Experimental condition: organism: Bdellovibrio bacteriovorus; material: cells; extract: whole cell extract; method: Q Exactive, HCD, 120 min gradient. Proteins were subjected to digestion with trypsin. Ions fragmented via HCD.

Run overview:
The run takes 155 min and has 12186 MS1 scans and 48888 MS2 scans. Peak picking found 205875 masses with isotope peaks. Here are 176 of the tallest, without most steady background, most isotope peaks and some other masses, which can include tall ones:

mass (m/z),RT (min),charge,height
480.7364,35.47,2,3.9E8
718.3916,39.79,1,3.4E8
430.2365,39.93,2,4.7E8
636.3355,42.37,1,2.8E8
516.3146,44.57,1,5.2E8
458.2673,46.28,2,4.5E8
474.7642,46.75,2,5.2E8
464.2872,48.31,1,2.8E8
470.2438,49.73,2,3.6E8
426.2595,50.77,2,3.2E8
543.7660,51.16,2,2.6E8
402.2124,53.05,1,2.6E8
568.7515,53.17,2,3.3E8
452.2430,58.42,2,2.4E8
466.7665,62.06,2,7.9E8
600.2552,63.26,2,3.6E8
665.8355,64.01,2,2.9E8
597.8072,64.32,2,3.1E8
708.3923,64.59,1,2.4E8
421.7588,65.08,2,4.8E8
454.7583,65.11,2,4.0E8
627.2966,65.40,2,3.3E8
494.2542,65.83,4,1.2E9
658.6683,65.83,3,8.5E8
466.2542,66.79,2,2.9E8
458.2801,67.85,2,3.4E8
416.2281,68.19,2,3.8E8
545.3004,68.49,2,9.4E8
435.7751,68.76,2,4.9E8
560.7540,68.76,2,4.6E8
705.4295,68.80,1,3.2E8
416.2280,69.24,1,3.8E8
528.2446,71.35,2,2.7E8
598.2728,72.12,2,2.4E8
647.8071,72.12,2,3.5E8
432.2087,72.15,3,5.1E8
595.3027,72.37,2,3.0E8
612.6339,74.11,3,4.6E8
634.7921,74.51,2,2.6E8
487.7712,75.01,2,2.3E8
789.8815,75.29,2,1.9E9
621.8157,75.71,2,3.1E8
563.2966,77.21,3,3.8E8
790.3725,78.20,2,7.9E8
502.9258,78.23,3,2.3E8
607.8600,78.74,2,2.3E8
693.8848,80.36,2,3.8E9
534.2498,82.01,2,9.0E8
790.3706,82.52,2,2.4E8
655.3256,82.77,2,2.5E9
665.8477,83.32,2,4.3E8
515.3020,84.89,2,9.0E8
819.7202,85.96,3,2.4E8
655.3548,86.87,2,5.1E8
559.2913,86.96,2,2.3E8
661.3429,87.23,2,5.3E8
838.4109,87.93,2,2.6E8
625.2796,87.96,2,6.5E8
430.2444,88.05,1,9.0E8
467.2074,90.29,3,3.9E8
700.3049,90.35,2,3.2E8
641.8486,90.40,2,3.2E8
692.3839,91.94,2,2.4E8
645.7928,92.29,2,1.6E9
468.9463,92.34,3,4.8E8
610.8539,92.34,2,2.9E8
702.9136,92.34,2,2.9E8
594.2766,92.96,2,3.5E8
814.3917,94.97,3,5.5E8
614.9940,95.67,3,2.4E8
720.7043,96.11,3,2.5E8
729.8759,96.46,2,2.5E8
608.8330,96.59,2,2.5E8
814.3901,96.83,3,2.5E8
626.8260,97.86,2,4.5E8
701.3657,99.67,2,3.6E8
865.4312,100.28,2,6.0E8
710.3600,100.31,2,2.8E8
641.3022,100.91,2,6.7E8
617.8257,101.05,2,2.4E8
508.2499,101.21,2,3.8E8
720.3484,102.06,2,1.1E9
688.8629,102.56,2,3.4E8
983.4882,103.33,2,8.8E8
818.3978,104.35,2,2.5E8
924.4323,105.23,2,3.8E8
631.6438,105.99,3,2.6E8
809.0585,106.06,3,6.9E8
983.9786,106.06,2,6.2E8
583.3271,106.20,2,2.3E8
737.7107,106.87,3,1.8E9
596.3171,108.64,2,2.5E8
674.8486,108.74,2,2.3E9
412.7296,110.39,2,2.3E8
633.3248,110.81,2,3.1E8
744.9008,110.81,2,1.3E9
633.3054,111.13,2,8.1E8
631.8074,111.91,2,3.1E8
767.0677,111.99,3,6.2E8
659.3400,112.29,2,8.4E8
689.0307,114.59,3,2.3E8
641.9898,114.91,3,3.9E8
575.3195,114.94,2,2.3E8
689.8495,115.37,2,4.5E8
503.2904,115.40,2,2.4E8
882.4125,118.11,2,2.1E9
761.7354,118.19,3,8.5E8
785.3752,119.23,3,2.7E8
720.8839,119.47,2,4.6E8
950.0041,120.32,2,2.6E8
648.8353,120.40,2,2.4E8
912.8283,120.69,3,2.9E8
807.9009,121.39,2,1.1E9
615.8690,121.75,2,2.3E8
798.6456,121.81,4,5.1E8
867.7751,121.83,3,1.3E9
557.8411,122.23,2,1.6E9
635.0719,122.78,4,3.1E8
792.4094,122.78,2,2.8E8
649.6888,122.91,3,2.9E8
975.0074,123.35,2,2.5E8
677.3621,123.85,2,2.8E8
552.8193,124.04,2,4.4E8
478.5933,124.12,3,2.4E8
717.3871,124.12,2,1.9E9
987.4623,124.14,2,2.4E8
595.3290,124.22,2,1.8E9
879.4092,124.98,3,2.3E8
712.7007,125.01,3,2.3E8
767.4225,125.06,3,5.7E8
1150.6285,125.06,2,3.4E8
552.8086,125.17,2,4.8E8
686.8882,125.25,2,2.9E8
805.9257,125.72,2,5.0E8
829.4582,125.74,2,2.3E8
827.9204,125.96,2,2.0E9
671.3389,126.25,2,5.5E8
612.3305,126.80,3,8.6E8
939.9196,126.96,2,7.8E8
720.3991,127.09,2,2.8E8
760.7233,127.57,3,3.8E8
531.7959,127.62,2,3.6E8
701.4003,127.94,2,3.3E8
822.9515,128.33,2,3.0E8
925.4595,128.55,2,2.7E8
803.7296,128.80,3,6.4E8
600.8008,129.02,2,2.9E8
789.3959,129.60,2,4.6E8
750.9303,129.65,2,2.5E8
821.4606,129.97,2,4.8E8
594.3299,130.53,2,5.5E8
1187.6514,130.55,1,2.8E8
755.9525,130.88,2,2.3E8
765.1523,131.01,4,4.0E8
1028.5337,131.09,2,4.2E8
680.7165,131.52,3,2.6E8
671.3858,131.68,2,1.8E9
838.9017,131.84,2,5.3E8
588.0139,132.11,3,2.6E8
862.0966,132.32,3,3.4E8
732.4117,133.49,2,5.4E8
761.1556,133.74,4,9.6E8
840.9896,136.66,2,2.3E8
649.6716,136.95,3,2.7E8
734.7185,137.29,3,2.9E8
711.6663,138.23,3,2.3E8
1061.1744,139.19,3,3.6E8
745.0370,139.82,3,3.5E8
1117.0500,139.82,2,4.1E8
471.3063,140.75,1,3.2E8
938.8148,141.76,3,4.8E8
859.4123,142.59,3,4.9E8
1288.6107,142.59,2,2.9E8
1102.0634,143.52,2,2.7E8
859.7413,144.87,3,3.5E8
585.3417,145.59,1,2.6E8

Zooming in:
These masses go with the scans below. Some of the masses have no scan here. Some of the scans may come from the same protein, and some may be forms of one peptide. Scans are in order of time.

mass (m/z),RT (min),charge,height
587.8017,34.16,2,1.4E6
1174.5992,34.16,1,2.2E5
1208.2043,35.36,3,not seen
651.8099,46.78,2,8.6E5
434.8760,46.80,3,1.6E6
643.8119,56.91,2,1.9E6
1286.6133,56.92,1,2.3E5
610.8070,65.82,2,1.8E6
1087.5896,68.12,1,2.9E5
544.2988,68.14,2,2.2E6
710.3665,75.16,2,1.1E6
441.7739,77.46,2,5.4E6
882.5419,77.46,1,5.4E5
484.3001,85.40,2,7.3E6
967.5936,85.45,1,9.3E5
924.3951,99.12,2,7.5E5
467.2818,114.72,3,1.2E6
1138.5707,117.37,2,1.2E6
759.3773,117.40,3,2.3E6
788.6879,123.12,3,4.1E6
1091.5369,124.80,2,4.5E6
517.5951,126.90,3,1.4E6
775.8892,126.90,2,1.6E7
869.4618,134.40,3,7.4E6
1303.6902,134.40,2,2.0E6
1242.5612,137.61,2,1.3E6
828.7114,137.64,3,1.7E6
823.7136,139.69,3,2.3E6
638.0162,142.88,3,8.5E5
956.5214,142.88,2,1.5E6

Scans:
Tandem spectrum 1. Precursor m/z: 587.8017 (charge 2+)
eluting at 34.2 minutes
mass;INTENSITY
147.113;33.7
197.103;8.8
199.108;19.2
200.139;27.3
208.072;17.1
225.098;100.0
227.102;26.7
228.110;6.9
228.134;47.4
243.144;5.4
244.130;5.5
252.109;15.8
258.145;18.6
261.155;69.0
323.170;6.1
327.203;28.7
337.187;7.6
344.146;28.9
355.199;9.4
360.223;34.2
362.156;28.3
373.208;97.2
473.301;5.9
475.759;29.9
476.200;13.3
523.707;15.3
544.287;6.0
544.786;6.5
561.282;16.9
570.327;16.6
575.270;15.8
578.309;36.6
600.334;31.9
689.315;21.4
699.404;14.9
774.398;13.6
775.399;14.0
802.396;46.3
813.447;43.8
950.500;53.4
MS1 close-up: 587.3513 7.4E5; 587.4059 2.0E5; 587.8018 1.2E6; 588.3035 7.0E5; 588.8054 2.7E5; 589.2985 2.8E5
Interpreted peaks:
147.11: y1
373.21: y3
600.33: y6
699.40: y7
813.45: y8
950.50: y9
475.76: y9++
544.29: y10++
225.10: b2
362.16: b3
476.20: b4
575.27: b5
689.32: b7
802.40: b8
258.15: y2-H2O
355.20: y3-H2O
344.15: b3-H2O
197.10: a2
774.40: a8
199.11: internal PE-CO
227.10: internal PE
228.13: internal GGL
252.11: internal HN
327.20: internal VGGL
544.79: y10++ isotope
Leading candidate: SHHNVGGLPEK [99%]
Protein: GMP synthase [glutamine-hydrolyzing] (guaA, Q6MLD2)

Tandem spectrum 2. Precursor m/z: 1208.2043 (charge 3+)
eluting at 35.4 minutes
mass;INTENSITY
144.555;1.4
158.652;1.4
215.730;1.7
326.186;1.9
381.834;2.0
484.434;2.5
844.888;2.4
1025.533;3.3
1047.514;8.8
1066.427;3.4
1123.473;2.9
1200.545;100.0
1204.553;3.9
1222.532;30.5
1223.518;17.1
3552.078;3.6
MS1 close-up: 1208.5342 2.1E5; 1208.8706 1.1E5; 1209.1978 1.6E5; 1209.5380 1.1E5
Interpreted peaks: none
Leading candidate: unidentified

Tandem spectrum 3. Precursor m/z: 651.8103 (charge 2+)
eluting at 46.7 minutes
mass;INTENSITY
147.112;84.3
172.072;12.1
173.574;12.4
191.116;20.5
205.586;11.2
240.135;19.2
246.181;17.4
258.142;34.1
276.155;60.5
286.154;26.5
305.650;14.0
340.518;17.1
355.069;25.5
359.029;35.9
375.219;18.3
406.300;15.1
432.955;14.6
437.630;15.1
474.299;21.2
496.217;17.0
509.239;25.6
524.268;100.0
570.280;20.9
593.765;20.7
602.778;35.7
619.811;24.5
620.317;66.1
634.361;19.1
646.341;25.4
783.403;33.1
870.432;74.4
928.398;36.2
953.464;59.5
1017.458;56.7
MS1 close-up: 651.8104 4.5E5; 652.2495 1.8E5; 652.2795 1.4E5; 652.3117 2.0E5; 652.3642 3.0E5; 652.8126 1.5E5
Interpreted peaks:
147.11: y1
276.16: y2
375.22: y3
474.30: y4
646.34: y6
783.40: y7
870.43: y8
1017.46: y9
509.24: y9++
286.15: b2
928.40: b8
258.14: y2-H2O
953.46: y9-CH4SO
593.77: y10-NH3++
619.81: p-CH4SO++
Leading candidate: VWM[Oxidation]SHGDVVEK [99%]
Protein: GMP synthase [glutamine-hydrolyzing] (guaA, Q6MLD2)

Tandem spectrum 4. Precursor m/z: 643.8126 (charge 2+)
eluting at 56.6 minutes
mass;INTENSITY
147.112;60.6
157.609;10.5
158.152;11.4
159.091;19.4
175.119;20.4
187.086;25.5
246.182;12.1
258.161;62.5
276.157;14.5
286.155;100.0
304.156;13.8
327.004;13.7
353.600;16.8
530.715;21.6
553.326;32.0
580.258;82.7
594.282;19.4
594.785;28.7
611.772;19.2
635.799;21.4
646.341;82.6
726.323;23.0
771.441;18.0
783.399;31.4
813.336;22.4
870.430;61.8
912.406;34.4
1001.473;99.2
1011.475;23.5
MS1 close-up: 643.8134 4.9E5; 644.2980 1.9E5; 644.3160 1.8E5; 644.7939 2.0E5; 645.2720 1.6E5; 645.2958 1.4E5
Compared with scan 3, this peptide measures about 16.00 Da lighter. The peaks in common include scan 3's b2, y1, y2, y6, y7 and y8. Moved by the same mass: that scan's b8 to 912.41, y9 to 1001.47.
Interpreted peaks:
147.11: y1
276.16: y2
646.34: y6
783.40: y7
870.43: y8
1001.47: y9
594.28: y10++
286.16: b2
813.34: b7
912.41: b8
1011.48: b9
258.16: a2
159.09: Imm-W
Leading candidate: VWMSHGDVVEK [99%]
Protein: GMP synthase [glutamine-hydrolyzing] (guaA, Q6MLD2)

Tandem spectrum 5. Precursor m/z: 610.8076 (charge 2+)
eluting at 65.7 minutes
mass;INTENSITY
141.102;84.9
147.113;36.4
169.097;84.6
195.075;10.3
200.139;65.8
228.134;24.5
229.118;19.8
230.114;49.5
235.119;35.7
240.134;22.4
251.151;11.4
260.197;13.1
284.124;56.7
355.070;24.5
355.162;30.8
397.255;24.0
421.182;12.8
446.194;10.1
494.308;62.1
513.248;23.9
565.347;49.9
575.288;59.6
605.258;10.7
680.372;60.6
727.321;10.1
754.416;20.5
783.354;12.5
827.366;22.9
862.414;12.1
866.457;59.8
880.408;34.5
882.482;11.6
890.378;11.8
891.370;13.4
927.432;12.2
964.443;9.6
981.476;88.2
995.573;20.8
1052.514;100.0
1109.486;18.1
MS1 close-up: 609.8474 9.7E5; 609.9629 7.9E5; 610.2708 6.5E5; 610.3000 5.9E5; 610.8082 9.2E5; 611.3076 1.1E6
Interpreted peaks:
147.11: y1
260.20: y2
397.26: y3
494.31: y4
565.35: y5
680.37: y6
866.46: y7
981.48: y8
1052.51: y9
575.29: y10++
169.10: b2
240.13: b3
355.16: b4
141.10: a2
235.12: internal PH
251.15: internal HI
284.12: internal PAD
421.18: internal DAPH
Leading candidate: APADWDAPHIK [99%]
Protein: GMP synthase [glutamine-hydrolyzing] (guaA, Q6MLD2)

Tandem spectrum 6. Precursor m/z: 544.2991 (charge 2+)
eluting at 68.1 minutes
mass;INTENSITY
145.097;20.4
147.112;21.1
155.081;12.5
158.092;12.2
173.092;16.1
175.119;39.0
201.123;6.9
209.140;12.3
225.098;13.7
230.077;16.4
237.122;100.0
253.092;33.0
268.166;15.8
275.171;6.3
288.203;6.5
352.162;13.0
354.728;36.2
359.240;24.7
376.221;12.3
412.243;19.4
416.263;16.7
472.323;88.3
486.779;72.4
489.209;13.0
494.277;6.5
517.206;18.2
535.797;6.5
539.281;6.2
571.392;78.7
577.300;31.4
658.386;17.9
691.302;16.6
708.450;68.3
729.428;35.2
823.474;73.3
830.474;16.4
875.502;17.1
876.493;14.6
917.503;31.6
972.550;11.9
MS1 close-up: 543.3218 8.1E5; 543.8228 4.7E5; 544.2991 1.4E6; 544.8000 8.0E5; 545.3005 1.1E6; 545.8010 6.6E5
Interpreted peaks:
175.12: y1
288.20: y2
359.24: y3
472.32: y4
571.39: y5
708.45: y6
354.73: y6++
823.47: y7
412.24: y7++
517.21: b4
158.09: y1-NH3
237.12: a2
489.21: a4
225.10: internal DH-CO
253.09: internal DH
352.16: internal DHV
Leading candidate: TYDHVLALR [99%]
Protein: GMP synthase [glutamine-hydrolyzing] (guaA, Q6MLD2)

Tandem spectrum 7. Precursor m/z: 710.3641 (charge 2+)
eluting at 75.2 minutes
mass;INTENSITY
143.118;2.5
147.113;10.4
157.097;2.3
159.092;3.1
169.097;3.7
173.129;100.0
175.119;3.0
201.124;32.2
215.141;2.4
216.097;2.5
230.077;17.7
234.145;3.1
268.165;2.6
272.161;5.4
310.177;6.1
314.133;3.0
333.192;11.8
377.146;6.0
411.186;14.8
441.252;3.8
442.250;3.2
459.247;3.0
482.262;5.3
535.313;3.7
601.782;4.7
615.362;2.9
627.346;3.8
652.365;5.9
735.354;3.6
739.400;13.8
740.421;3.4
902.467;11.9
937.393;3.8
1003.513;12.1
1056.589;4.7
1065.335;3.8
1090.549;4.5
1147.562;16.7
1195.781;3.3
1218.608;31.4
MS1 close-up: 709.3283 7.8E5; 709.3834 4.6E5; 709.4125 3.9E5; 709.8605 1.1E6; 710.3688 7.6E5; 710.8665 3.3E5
Interpreted peaks:
147.11: y1
310.18: y2
482.26: y4
652.37: y6
739.40: y7
902.47: y8
1003.51: y9
1090.55: y10
1147.56: y11
1218.61: y12
201.12: b2
272.16: b3
173.13: a2
215.14: internal IT
216.10: internal AGS
Leading candidate: TVAGSTYSGITAYK with an M+1 precursor [99%]
Protein: Uncharacterized protein (Bd0551, Q6MQC4)

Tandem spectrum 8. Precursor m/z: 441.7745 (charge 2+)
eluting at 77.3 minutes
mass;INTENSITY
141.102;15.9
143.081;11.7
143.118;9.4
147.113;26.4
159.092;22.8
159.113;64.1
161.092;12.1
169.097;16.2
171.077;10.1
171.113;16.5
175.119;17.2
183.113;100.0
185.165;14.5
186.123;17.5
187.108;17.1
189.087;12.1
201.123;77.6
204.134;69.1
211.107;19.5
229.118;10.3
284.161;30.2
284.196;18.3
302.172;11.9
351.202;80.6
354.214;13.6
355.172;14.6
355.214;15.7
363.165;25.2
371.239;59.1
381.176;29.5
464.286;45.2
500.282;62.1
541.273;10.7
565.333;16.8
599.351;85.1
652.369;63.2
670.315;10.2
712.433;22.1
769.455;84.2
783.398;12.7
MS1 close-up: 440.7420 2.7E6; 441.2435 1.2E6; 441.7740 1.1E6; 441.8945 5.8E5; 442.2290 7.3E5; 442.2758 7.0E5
Interpreted peaks:
175.12: y1
371.24: y3
500.28: y4
599.35: y5
712.43: y6
769.46: y7
171.11: b2
284.20: b3
354.21: y3-NH3
143.12: a2
Leading candidate: LGLVEPVR [99%]
Protein: GMP synthase [glutamine-hydrolyzing] (guaA, Q6MLD2)
Further peaks fit a co-eluting peptide: EVSTLFGK (2+), giving y1 147.11, y2 204.13, b2 229.12, y3 351.20, y4 464.29, y5 565.33, y6 652.37

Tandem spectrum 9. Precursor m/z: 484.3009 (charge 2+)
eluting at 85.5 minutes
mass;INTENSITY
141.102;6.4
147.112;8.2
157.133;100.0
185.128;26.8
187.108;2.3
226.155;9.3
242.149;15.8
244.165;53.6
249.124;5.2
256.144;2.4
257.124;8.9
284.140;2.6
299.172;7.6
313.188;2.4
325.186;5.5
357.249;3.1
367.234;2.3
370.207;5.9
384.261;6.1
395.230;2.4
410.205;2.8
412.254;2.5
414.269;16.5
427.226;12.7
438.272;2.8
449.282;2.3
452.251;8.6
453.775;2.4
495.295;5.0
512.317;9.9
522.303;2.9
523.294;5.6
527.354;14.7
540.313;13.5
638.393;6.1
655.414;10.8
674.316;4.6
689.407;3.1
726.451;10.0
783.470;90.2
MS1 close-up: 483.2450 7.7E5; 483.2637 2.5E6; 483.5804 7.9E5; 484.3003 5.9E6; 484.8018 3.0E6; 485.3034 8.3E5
Interpreted peaks:
147.11: y1
244.17: y2
357.25: y3
414.27: y4
527.35: y5
655.41: y6
726.45: y7
783.47: y8
185.13: b2
242.15: b3
313.19: b4
226.16: y2-H2O
638.39: y6-NH3
157.13: a2
257.12: internal GAQ
299.17: internal QLG
370.21: internal LGAQ
412.25: internal QLGL
Leading candidate: ALGAQLGLPK [99%]
Protein: GMP synthase [glutamine-hydrolyzing] (guaA, Q6MLD2)

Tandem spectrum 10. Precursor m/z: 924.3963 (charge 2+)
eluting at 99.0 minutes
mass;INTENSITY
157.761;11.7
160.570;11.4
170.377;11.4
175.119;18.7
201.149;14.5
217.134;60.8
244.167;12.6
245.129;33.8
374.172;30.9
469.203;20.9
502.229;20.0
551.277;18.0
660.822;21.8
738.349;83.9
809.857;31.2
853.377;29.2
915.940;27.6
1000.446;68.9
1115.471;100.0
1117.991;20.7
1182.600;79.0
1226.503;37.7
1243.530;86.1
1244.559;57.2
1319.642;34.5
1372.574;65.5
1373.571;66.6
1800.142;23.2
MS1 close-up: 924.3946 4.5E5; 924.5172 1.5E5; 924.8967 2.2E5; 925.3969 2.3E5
Interpreted peaks:
175.12: y1
738.35: y6
853.38: y7
1000.45: y8
1115.47: y9
1243.53: y10
1372.57: y11
1226.50: y10-NH3
217.13: internal PF-CO
245.13: internal PF
374.17: internal PFE
502.23: internal PFEQ
1373.57: y11 isotope
Leading candidate: GSSPFEQDFDSQNYAR [90%]
Protein: Uncharacterized protein (Bd0551, Q6MQC4)

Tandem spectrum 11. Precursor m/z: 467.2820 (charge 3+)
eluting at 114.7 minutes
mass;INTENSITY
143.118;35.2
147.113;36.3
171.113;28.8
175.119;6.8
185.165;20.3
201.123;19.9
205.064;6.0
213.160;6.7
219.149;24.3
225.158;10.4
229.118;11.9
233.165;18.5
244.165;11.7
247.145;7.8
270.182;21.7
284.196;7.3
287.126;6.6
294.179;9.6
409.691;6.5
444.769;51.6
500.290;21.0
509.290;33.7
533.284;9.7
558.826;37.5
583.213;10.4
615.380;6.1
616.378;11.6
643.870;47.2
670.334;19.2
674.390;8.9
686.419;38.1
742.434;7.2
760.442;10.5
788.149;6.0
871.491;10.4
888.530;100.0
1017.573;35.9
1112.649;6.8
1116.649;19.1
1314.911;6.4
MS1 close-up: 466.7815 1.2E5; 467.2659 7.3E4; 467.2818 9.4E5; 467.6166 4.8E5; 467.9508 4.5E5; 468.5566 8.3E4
Compared with scan 8, this peptide measures about 517.29 Da heavier. The peaks in common include scan 8's b2 and b3. Moved by the same mass: scan 8's y3 to 888.53 (y7 here), y4 to 1017.57 (y8 here), y5 to 1116.65 (y9 here).
Interpreted peaks:
147.11: y1
294.18: y2
888.53: y7
444.77: y7++
1017.57: y8
509.29: y8++
1116.65: y9
558.83: y9++
643.87: y11++
171.11: b2
284.20: b3
500.29: y8-H2O++
143.12: a2
185.17: internal LV-CO
201.12: internal VE-CO
213.16: internal LV
229.12: internal VE
270.18: internal GLV
Leading candidate: LGLVEPVRELFK [99%]
Protein: GMP synthase [glutamine-hydrolyzing] (guaA, Q6MLD2)

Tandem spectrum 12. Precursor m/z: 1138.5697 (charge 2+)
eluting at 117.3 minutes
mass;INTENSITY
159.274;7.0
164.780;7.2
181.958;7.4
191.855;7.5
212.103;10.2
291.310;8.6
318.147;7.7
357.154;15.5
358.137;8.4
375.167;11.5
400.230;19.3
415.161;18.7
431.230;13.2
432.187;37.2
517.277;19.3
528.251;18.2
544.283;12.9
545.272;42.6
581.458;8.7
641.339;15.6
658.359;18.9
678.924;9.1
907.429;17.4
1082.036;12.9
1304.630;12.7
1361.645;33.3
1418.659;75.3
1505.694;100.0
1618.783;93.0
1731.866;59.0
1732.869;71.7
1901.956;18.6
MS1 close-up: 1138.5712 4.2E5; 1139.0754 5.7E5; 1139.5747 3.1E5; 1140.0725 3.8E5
Interpreted peaks:
400.23: y3
544.28: y5
907.43: y8
1304.63: y12
1361.65: y13
1418.66: y14
1505.69: y15
1618.78: y16
1731.87: y17
1901.96: y19
212.10: b2
375.17: b3
432.19: b4
545.27: b5
658.36: b6
1732.87: b17
357.15: b3-H2O
358.14: b3-NH3
415.16: b4-NH3
528.25: b5-NH3
641.34: b6-NH3
517.28: a5
318.15: internal PYG
431.23: internal PYGI
Leading candidate: NPYGIILSGGPNSVYEAGSPQR [99%]
Protein: GMP synthase [glutamine-hydrolyzing] (guaA, Q6MLD2)

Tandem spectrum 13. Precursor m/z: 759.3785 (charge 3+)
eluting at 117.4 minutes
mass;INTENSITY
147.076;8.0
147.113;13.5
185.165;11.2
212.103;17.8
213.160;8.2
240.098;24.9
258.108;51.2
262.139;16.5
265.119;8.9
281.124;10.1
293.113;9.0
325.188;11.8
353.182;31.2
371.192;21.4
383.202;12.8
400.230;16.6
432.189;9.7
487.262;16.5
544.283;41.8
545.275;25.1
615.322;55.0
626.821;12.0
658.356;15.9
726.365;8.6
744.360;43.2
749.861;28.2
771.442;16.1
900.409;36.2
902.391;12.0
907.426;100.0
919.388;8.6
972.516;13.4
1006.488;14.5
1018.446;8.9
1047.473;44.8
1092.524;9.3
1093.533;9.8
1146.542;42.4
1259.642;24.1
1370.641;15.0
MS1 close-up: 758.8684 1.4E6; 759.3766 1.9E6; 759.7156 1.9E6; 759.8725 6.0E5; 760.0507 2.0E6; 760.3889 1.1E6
Same neutral mass as scan 12, in a different charge state and at about the same time. Recurring here: that scan's b2, b4, b5, b6, y3, y5 and y8.
Interpreted peaks:
400.23: y3
487.26: y4
544.28: y5
615.32: y6
744.36: y7
907.43: y8
1006.49: y9
1093.53: y10
212.10: b2
432.19: b4
545.28: b5
658.36: b6
771.44: b7
972.52: b10
383.20: y3-NH3
240.10: internal EAG-H2O
258.11: internal EAG
265.12: internal YE-CO
293.11: internal YE
Leading candidate: NPYGIILSGGPNSVYEAGSPQR [99%]
Protein: GMP synthase [glutamine-hydrolyzing] (guaA, Q6MLD2)

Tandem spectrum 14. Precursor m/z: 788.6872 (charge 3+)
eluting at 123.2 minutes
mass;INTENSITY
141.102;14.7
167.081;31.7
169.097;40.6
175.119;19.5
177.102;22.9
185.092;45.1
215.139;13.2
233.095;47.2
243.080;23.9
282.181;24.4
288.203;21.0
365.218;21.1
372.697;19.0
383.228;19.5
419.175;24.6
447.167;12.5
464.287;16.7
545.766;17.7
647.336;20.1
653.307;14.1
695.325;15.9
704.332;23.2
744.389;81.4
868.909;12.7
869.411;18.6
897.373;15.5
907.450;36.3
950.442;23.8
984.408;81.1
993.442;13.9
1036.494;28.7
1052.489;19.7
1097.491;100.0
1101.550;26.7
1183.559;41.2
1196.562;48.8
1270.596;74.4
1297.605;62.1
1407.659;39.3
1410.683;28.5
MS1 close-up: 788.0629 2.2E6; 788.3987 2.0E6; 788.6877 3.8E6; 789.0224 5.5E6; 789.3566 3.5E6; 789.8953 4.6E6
Interpreted peaks:
175.12: y1
288.20: y2
647.34: y5
744.39: y6
372.70: y6++
907.45: y7
1036.49: y8
1183.56: y9
1270.60: y10
1407.66: y11
704.33: y11++
868.91: y14++
950.44: y15++
1052.49: y17++
695.33: y11-H2O++
243.08: b2-H2O
447.17: b4-H2O
233.10: a2
869.41: y14++ isotope
Leading candidate: EMGFYSEIHSFEYPTEEIR [99%]
Protein: GMP synthase [glutamine-hydrolyzing] (guaA, Q6MLD2)

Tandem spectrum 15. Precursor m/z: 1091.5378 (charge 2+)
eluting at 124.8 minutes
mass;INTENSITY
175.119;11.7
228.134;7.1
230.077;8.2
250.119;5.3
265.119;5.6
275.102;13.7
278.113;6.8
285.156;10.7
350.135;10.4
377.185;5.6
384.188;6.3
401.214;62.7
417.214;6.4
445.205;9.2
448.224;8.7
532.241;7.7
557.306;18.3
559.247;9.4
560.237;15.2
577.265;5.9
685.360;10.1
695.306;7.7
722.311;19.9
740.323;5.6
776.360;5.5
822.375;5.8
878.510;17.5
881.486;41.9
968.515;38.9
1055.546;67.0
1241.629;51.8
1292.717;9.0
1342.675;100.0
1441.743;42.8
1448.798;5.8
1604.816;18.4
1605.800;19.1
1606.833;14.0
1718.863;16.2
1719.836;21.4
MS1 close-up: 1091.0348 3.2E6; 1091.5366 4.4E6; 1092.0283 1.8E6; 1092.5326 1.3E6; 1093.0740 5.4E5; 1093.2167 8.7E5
Interpreted peaks:
175.12: y1
401.21: y3
557.31: y5
685.36: y6
881.49: y8
968.52: y9
1055.55: y10
1241.63: y11
1342.68: y12
1441.74: y13
1604.82: y14
1718.86: y15
350.14: b3
577.27: b5
740.32: b6
384.19: y3-NH3
275.10: b2-H2O
445.21: b4-H2O
559.25: b5-H2O
560.24: b5-NH3
722.31: b6-H2O
822.38: b7-NH3
265.12: a2
228.13: internal LN
250.12: internal NY-CO
278.11: internal NY
285.16: internal GLN
377.19: internal NYV
Leading candidate: EYGLNYVTWSSPVQGVPER with an M+1 precursor [99%]
Protein: GMP synthase [glutamine-hydrolyzing] (guaA, Q6MLD2)

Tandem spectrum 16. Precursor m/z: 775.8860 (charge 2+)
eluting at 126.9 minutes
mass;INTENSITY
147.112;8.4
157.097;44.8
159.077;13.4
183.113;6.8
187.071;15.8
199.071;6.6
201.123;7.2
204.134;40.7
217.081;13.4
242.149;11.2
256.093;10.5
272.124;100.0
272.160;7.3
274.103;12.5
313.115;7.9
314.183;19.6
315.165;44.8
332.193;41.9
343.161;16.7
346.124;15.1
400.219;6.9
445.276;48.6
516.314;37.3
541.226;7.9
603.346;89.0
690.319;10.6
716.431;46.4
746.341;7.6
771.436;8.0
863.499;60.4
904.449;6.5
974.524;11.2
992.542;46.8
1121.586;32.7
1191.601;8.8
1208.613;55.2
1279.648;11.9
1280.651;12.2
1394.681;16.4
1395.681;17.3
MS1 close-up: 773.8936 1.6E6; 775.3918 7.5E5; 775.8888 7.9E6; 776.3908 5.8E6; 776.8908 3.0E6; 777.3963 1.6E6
Interpreted peaks:
147.11: y1
204.13: y2
332.19: y3
445.28: y4
516.31: y5
603.35: y6
716.43: y7
863.50: y8
992.54: y9
1121.59: y10
1208.61: y11
1279.65: y12
1394.68: y13
157.10: b2
272.12: b3
343.16: b4
314.18: y3-H2O
315.17: y3-NH3
974.52: y9-H2O
541.23: b6-H2O
159.08: internal AS
183.11: internal LS-H2O
187.07: internal DA
199.07: internal SE-H2O
201.12: internal LS
217.08: internal SE
242.15: internal LQ
256.09: internal DAS-H2O
272.16: internal LSA
274.10: internal DAS
346.12: internal SEE
400.22: internal SALQ
1280.65: y12 isotope
1395.68: y13 isotope
Leading candidate: GVDASEEFLSALQGK [99%]
Protein: GMP synthase [glutamine-hydrolyzing] (guaA, Q6MLD2)

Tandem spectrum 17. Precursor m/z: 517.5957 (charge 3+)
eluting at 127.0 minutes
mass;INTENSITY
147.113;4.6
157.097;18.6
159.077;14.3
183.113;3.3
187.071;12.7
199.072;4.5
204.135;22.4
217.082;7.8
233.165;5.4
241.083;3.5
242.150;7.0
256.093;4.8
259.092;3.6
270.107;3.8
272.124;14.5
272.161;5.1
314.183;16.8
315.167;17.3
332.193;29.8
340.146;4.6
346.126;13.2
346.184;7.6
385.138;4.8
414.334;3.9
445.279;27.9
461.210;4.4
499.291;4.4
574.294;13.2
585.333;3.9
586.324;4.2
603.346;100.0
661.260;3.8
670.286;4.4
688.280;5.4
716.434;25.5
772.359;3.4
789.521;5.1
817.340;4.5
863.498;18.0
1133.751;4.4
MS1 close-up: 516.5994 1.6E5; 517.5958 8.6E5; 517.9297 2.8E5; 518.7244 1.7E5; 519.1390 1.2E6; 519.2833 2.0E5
The same neutral mass as scan 16, at another charge and at about the same time. Recurring here: that scan's b3, y1, y2, y3, y4, y6, y7 and y8.
Interpreted peaks:
147.11: y1
204.14: y2
332.19: y3
445.28: y4
603.35: y6
716.43: y7
863.50: y8
157.10: b2
272.12: b3
688.28: b7
314.18: y3-H2O
315.17: y3-NH3
499.29: y5-NH3
585.33: y6-H2O
586.32: y6-NH3
817.34: b8-H2O
159.08: internal AS
187.07: internal DA
199.07: internal SE-H2O
217.08: internal SE
241.08: internal EE-H2O
242.15: internal LQ
259.09: internal EE
272.16: internal LSA
346.13: internal SEE
Leading candidate: GVDASEEFLSALQGK [99%]
Protein: GMP synthase [glutamine-hydrolyzing] (guaA, Q6MLD2)

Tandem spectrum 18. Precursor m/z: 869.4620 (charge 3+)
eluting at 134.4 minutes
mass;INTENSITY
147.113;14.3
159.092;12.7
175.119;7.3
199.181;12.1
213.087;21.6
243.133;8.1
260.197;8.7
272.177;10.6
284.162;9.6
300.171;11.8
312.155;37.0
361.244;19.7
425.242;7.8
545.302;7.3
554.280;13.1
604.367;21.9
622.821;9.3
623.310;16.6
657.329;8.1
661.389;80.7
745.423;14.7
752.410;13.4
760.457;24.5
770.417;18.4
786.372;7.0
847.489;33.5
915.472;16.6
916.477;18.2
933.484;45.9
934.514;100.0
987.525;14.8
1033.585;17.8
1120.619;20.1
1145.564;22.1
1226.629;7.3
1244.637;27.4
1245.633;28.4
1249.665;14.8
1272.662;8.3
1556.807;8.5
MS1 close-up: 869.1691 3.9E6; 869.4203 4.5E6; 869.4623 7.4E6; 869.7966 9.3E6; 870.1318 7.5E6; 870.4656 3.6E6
Interpreted peaks:
147.11: y1
260.20: y2
361.24: y3
604.37: y6
661.39: y7
760.46: y8
847.49: y9
934.51: y10
1033.59: y11
1120.62: y12
1249.67: y13
300.17: b2
770.42: b7
933.48: b8
1145.56: b10
1244.64: b11
752.41: b7-H2O
915.47: b8-H2O
1226.63: b11-H2O
272.18: a2
213.09: internal PD
243.13: internal IE
312.16: internal PDV
425.24: internal PDVI
554.28: internal PDVIE
159.09: Imm-W
916.48: b8-H2O isotope
1245.63: b11 isotope
Leading candidate: WLAQGTLYPDVIESVSSVGGSVTIK [99%]
Protein: GMP synthase [glutamine-hydrolyzing] (guaA, Q6MLD2)
Further peaks fit a co-eluting peptide: IIWEFADHLSEEVDAEASASGDINQSLEQLR (4+), giving y1 175.12, y4 545.30, y6 745.42, y8 987.53, y11 1272.66

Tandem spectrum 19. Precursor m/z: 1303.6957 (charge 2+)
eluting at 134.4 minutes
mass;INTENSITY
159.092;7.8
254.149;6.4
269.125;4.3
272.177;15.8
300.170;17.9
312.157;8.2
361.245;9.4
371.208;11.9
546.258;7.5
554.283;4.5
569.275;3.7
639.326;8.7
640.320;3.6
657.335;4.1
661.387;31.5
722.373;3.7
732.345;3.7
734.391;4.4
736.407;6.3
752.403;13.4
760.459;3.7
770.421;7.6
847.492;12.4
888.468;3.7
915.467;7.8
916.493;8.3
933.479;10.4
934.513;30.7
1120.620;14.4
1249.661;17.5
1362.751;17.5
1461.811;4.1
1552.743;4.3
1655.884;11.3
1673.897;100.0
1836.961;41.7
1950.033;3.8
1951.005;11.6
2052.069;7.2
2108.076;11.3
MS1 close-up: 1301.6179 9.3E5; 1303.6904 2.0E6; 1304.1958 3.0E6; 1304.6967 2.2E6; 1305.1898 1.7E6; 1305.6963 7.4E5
Same neutral mass as scan 18, in a different charge state and at about the same time. Shared peaks include that scan's b8, y3, y7, y8, y9, y10, y12 and y13.
Interpreted peaks:
361.25: y3
661.39: y7
760.46: y8
847.49: y9
934.51: y10
1120.62: y12
1249.66: y13
1362.75: y14
1461.81: y15
1673.90: y17
1836.96: y18
1950.03: y19
300.17: b2
371.21: b3
657.34: b6
770.42: b7
933.48: b8
1655.88: y17-H2O
639.33: b6-H2O
752.40: b7-H2O
915.47: b8-H2O
272.18: a2
312.16: internal PDV
554.28: internal PDVIE
159.09: Imm-W
Leading candidate: WLAQGTLYPDVIESVSSVGGSVTIK [99%]
Protein: GMP synthase [glutamine-hydrolyzing] (guaA, Q6MLD2)

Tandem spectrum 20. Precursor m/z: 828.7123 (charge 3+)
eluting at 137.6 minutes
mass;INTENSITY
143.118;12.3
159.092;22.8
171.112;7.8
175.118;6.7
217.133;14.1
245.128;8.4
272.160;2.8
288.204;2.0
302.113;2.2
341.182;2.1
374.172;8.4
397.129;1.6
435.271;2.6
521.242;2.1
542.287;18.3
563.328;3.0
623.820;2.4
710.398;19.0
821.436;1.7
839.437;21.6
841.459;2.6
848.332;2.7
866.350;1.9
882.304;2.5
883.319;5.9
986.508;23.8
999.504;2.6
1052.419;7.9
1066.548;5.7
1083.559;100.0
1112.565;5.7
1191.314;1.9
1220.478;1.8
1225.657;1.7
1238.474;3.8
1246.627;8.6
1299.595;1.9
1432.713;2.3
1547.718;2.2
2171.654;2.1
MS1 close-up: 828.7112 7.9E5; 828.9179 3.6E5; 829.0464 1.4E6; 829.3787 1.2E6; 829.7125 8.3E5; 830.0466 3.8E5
Interpreted peaks:
175.12: y1
288.20: y2
435.27: y3
563.33: y4
710.40: y5
839.44: y6
986.51: y7
1083.56: y8
542.29: y8++
1246.63: y9
623.82: y9++
1432.71: y10
1547.72: y11
171.11: b2
272.16: b3
866.35: b9
1052.42: b11
821.44: y6-H2O
341.18: b4-H2O
1220.48: b12-H2O
143.12: a2
217.13: internal PF-CO
245.13: internal PF
302.11: internal DW
374.17: internal PFE
521.24: internal PFEF
159.09: Imm-W
Leading candidate: AVTSSDGM[Oxidation]TADWYPFEFQFLR [99%]
Protein: GMP synthase [glutamine-hydrolyzing] (guaA, Q6MLD2)

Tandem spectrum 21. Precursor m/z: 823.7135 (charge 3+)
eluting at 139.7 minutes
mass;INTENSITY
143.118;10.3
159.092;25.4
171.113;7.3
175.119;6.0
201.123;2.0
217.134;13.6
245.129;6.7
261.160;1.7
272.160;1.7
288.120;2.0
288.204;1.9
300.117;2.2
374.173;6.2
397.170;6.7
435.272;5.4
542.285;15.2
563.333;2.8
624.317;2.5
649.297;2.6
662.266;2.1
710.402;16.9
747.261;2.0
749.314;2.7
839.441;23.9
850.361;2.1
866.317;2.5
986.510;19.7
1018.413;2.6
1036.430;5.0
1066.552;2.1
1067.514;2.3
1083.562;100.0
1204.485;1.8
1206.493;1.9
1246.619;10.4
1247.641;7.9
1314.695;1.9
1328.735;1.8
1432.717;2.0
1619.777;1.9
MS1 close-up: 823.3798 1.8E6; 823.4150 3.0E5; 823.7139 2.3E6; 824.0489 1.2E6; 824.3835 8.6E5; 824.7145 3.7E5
Interpreted peaks:
175.12: y1
288.20: y2
435.27: y3
563.33: y4
710.40: y5
839.44: y6
986.51: y7
1083.56: y8
542.29: y8++
1246.62: y9
1432.72: y10
171.11: b2
272.16: b3
749.31: b8
850.36: b9
1036.43: b11
1018.41: b11-H2O
1204.49: b12-H2O
143.12: a2
201.12: internal VT
217.13: internal PF-CO
245.13: internal PF
261.16: internal FL
288.12: internal TAD
374.17: internal PFE
649.30: internal PFEFQ
159.09: Imm-W
Leading candidate: AVTSSDGMTADWYPFEFQFLR with an M+1 precursor [99%]
Protein: GMP synthase [glutamine-hydrolyzing] (guaA, Q6MLD2)

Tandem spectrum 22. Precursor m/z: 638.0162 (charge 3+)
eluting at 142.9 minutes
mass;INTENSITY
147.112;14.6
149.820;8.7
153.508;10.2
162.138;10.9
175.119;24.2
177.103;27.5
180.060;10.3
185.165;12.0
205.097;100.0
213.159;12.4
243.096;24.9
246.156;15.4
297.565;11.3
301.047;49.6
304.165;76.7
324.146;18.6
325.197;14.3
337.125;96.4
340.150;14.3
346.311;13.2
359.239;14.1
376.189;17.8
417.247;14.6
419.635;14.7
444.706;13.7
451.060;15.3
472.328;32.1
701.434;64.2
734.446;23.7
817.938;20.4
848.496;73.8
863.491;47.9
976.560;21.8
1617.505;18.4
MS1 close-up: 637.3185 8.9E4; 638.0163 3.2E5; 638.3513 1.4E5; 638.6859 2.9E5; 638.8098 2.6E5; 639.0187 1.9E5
Interpreted peaks:
175.12: y1
246.16: y2
359.24: y3
472.33: y4
701.43: y6
848.50: y7
976.56: y8
205.10: b2
304.17: b3
417.25: b4
177.10: a2
185.17: internal VI-CO
213.16: internal VI
376.19: internal LDF
Leading candidate: GFVILDFGSQFTQLIAR [99%]
Protein: GMP synthase [glutamine-hydrolyzing] (guaA, Q6MLD2)

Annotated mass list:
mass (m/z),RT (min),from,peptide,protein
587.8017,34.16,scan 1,SHHNVGGLPEK,guaA
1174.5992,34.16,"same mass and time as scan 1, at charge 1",SHHNVGGLPEK,guaA
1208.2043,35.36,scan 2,unknown,-
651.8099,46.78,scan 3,VWM[Oxidation]SHGDVVEK,guaA
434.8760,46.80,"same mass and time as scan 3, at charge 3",VWM[Oxidation]SHGDVVEK,guaA
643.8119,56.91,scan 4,VWMSHGDVVEK,guaA
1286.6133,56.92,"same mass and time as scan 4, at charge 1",VWMSHGDVVEK,guaA
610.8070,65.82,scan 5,APADWDAPHIK,guaA
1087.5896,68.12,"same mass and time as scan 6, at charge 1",TYDHVLALR,guaA
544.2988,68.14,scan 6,TYDHVLALR,guaA
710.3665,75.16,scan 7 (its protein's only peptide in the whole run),TVAGSTYSGITAYK with an M+1 precursor,Uncharacterized protein (Q6MQC4) (rests on one peptide)
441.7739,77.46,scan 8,LGLVEPVR,guaA
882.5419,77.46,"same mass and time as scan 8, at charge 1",LGLVEPVR,guaA
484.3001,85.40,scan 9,ALGAQLGLPK,guaA
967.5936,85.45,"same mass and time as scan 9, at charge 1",ALGAQLGLPK,guaA
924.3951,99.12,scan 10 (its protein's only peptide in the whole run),GSSPFEQDFDSQNYAR,Uncharacterized protein (Q6MQC4) (rests on one peptide)
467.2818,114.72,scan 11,LGLVEPVRELFK,guaA
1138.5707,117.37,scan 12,NPYGIILSGGPNSVYEAGSPQR,guaA
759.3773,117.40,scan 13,NPYGIILSGGPNSVYEAGSPQR,guaA
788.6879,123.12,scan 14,EMGFYSEIHSFEYPTEEIR,guaA
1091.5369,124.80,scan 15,EYGLNYVTWSSPVQGVPER with an M+1 precursor,guaA
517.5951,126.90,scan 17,GVDASEEFLSALQGK,guaA
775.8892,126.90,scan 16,GVDASEEFLSALQGK,guaA
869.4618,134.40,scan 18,WLAQGTLYPDVIESVSSVGGSVTIK,guaA
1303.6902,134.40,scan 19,WLAQGTLYPDVIESVSSVGGSVTIK,guaA
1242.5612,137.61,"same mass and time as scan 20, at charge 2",AVTSSDGM[Oxidation]TADWYPFEFQFLR,guaA
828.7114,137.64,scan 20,AVTSSDGM[Oxidation]TADWYPFEFQFLR,guaA
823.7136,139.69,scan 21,AVTSSDGMTADWYPFEFQFLR with an M+1 precursor,guaA
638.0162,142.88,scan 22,GFVILDFGSQFTQLIAR,guaA
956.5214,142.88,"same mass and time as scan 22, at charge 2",GFVILDFGSQFTQLIAR,guaA

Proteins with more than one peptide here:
- Scans 1, 3, 4, 5, 6, 8, 9, 11, 12, 13, 14, 15, 16, 17, 18, 19, 20, 21 and 22: 14 peptides of GMP synthase [glutamine-hydrolyzing] (guaA, Q6MLD2). These scans cover residues 3-19, 23-41, 44-65, 101-119, 122-132, 185-195, 269-283, 313-348, 351-362, 367-376 and 446-475 of its 506 residues.
- Scans 7 and 10: 2 peptides of Uncharacterized protein (Bd0551, Q6MQC4). These scans cover residues 47-62 and 222-235 of its 646 residues.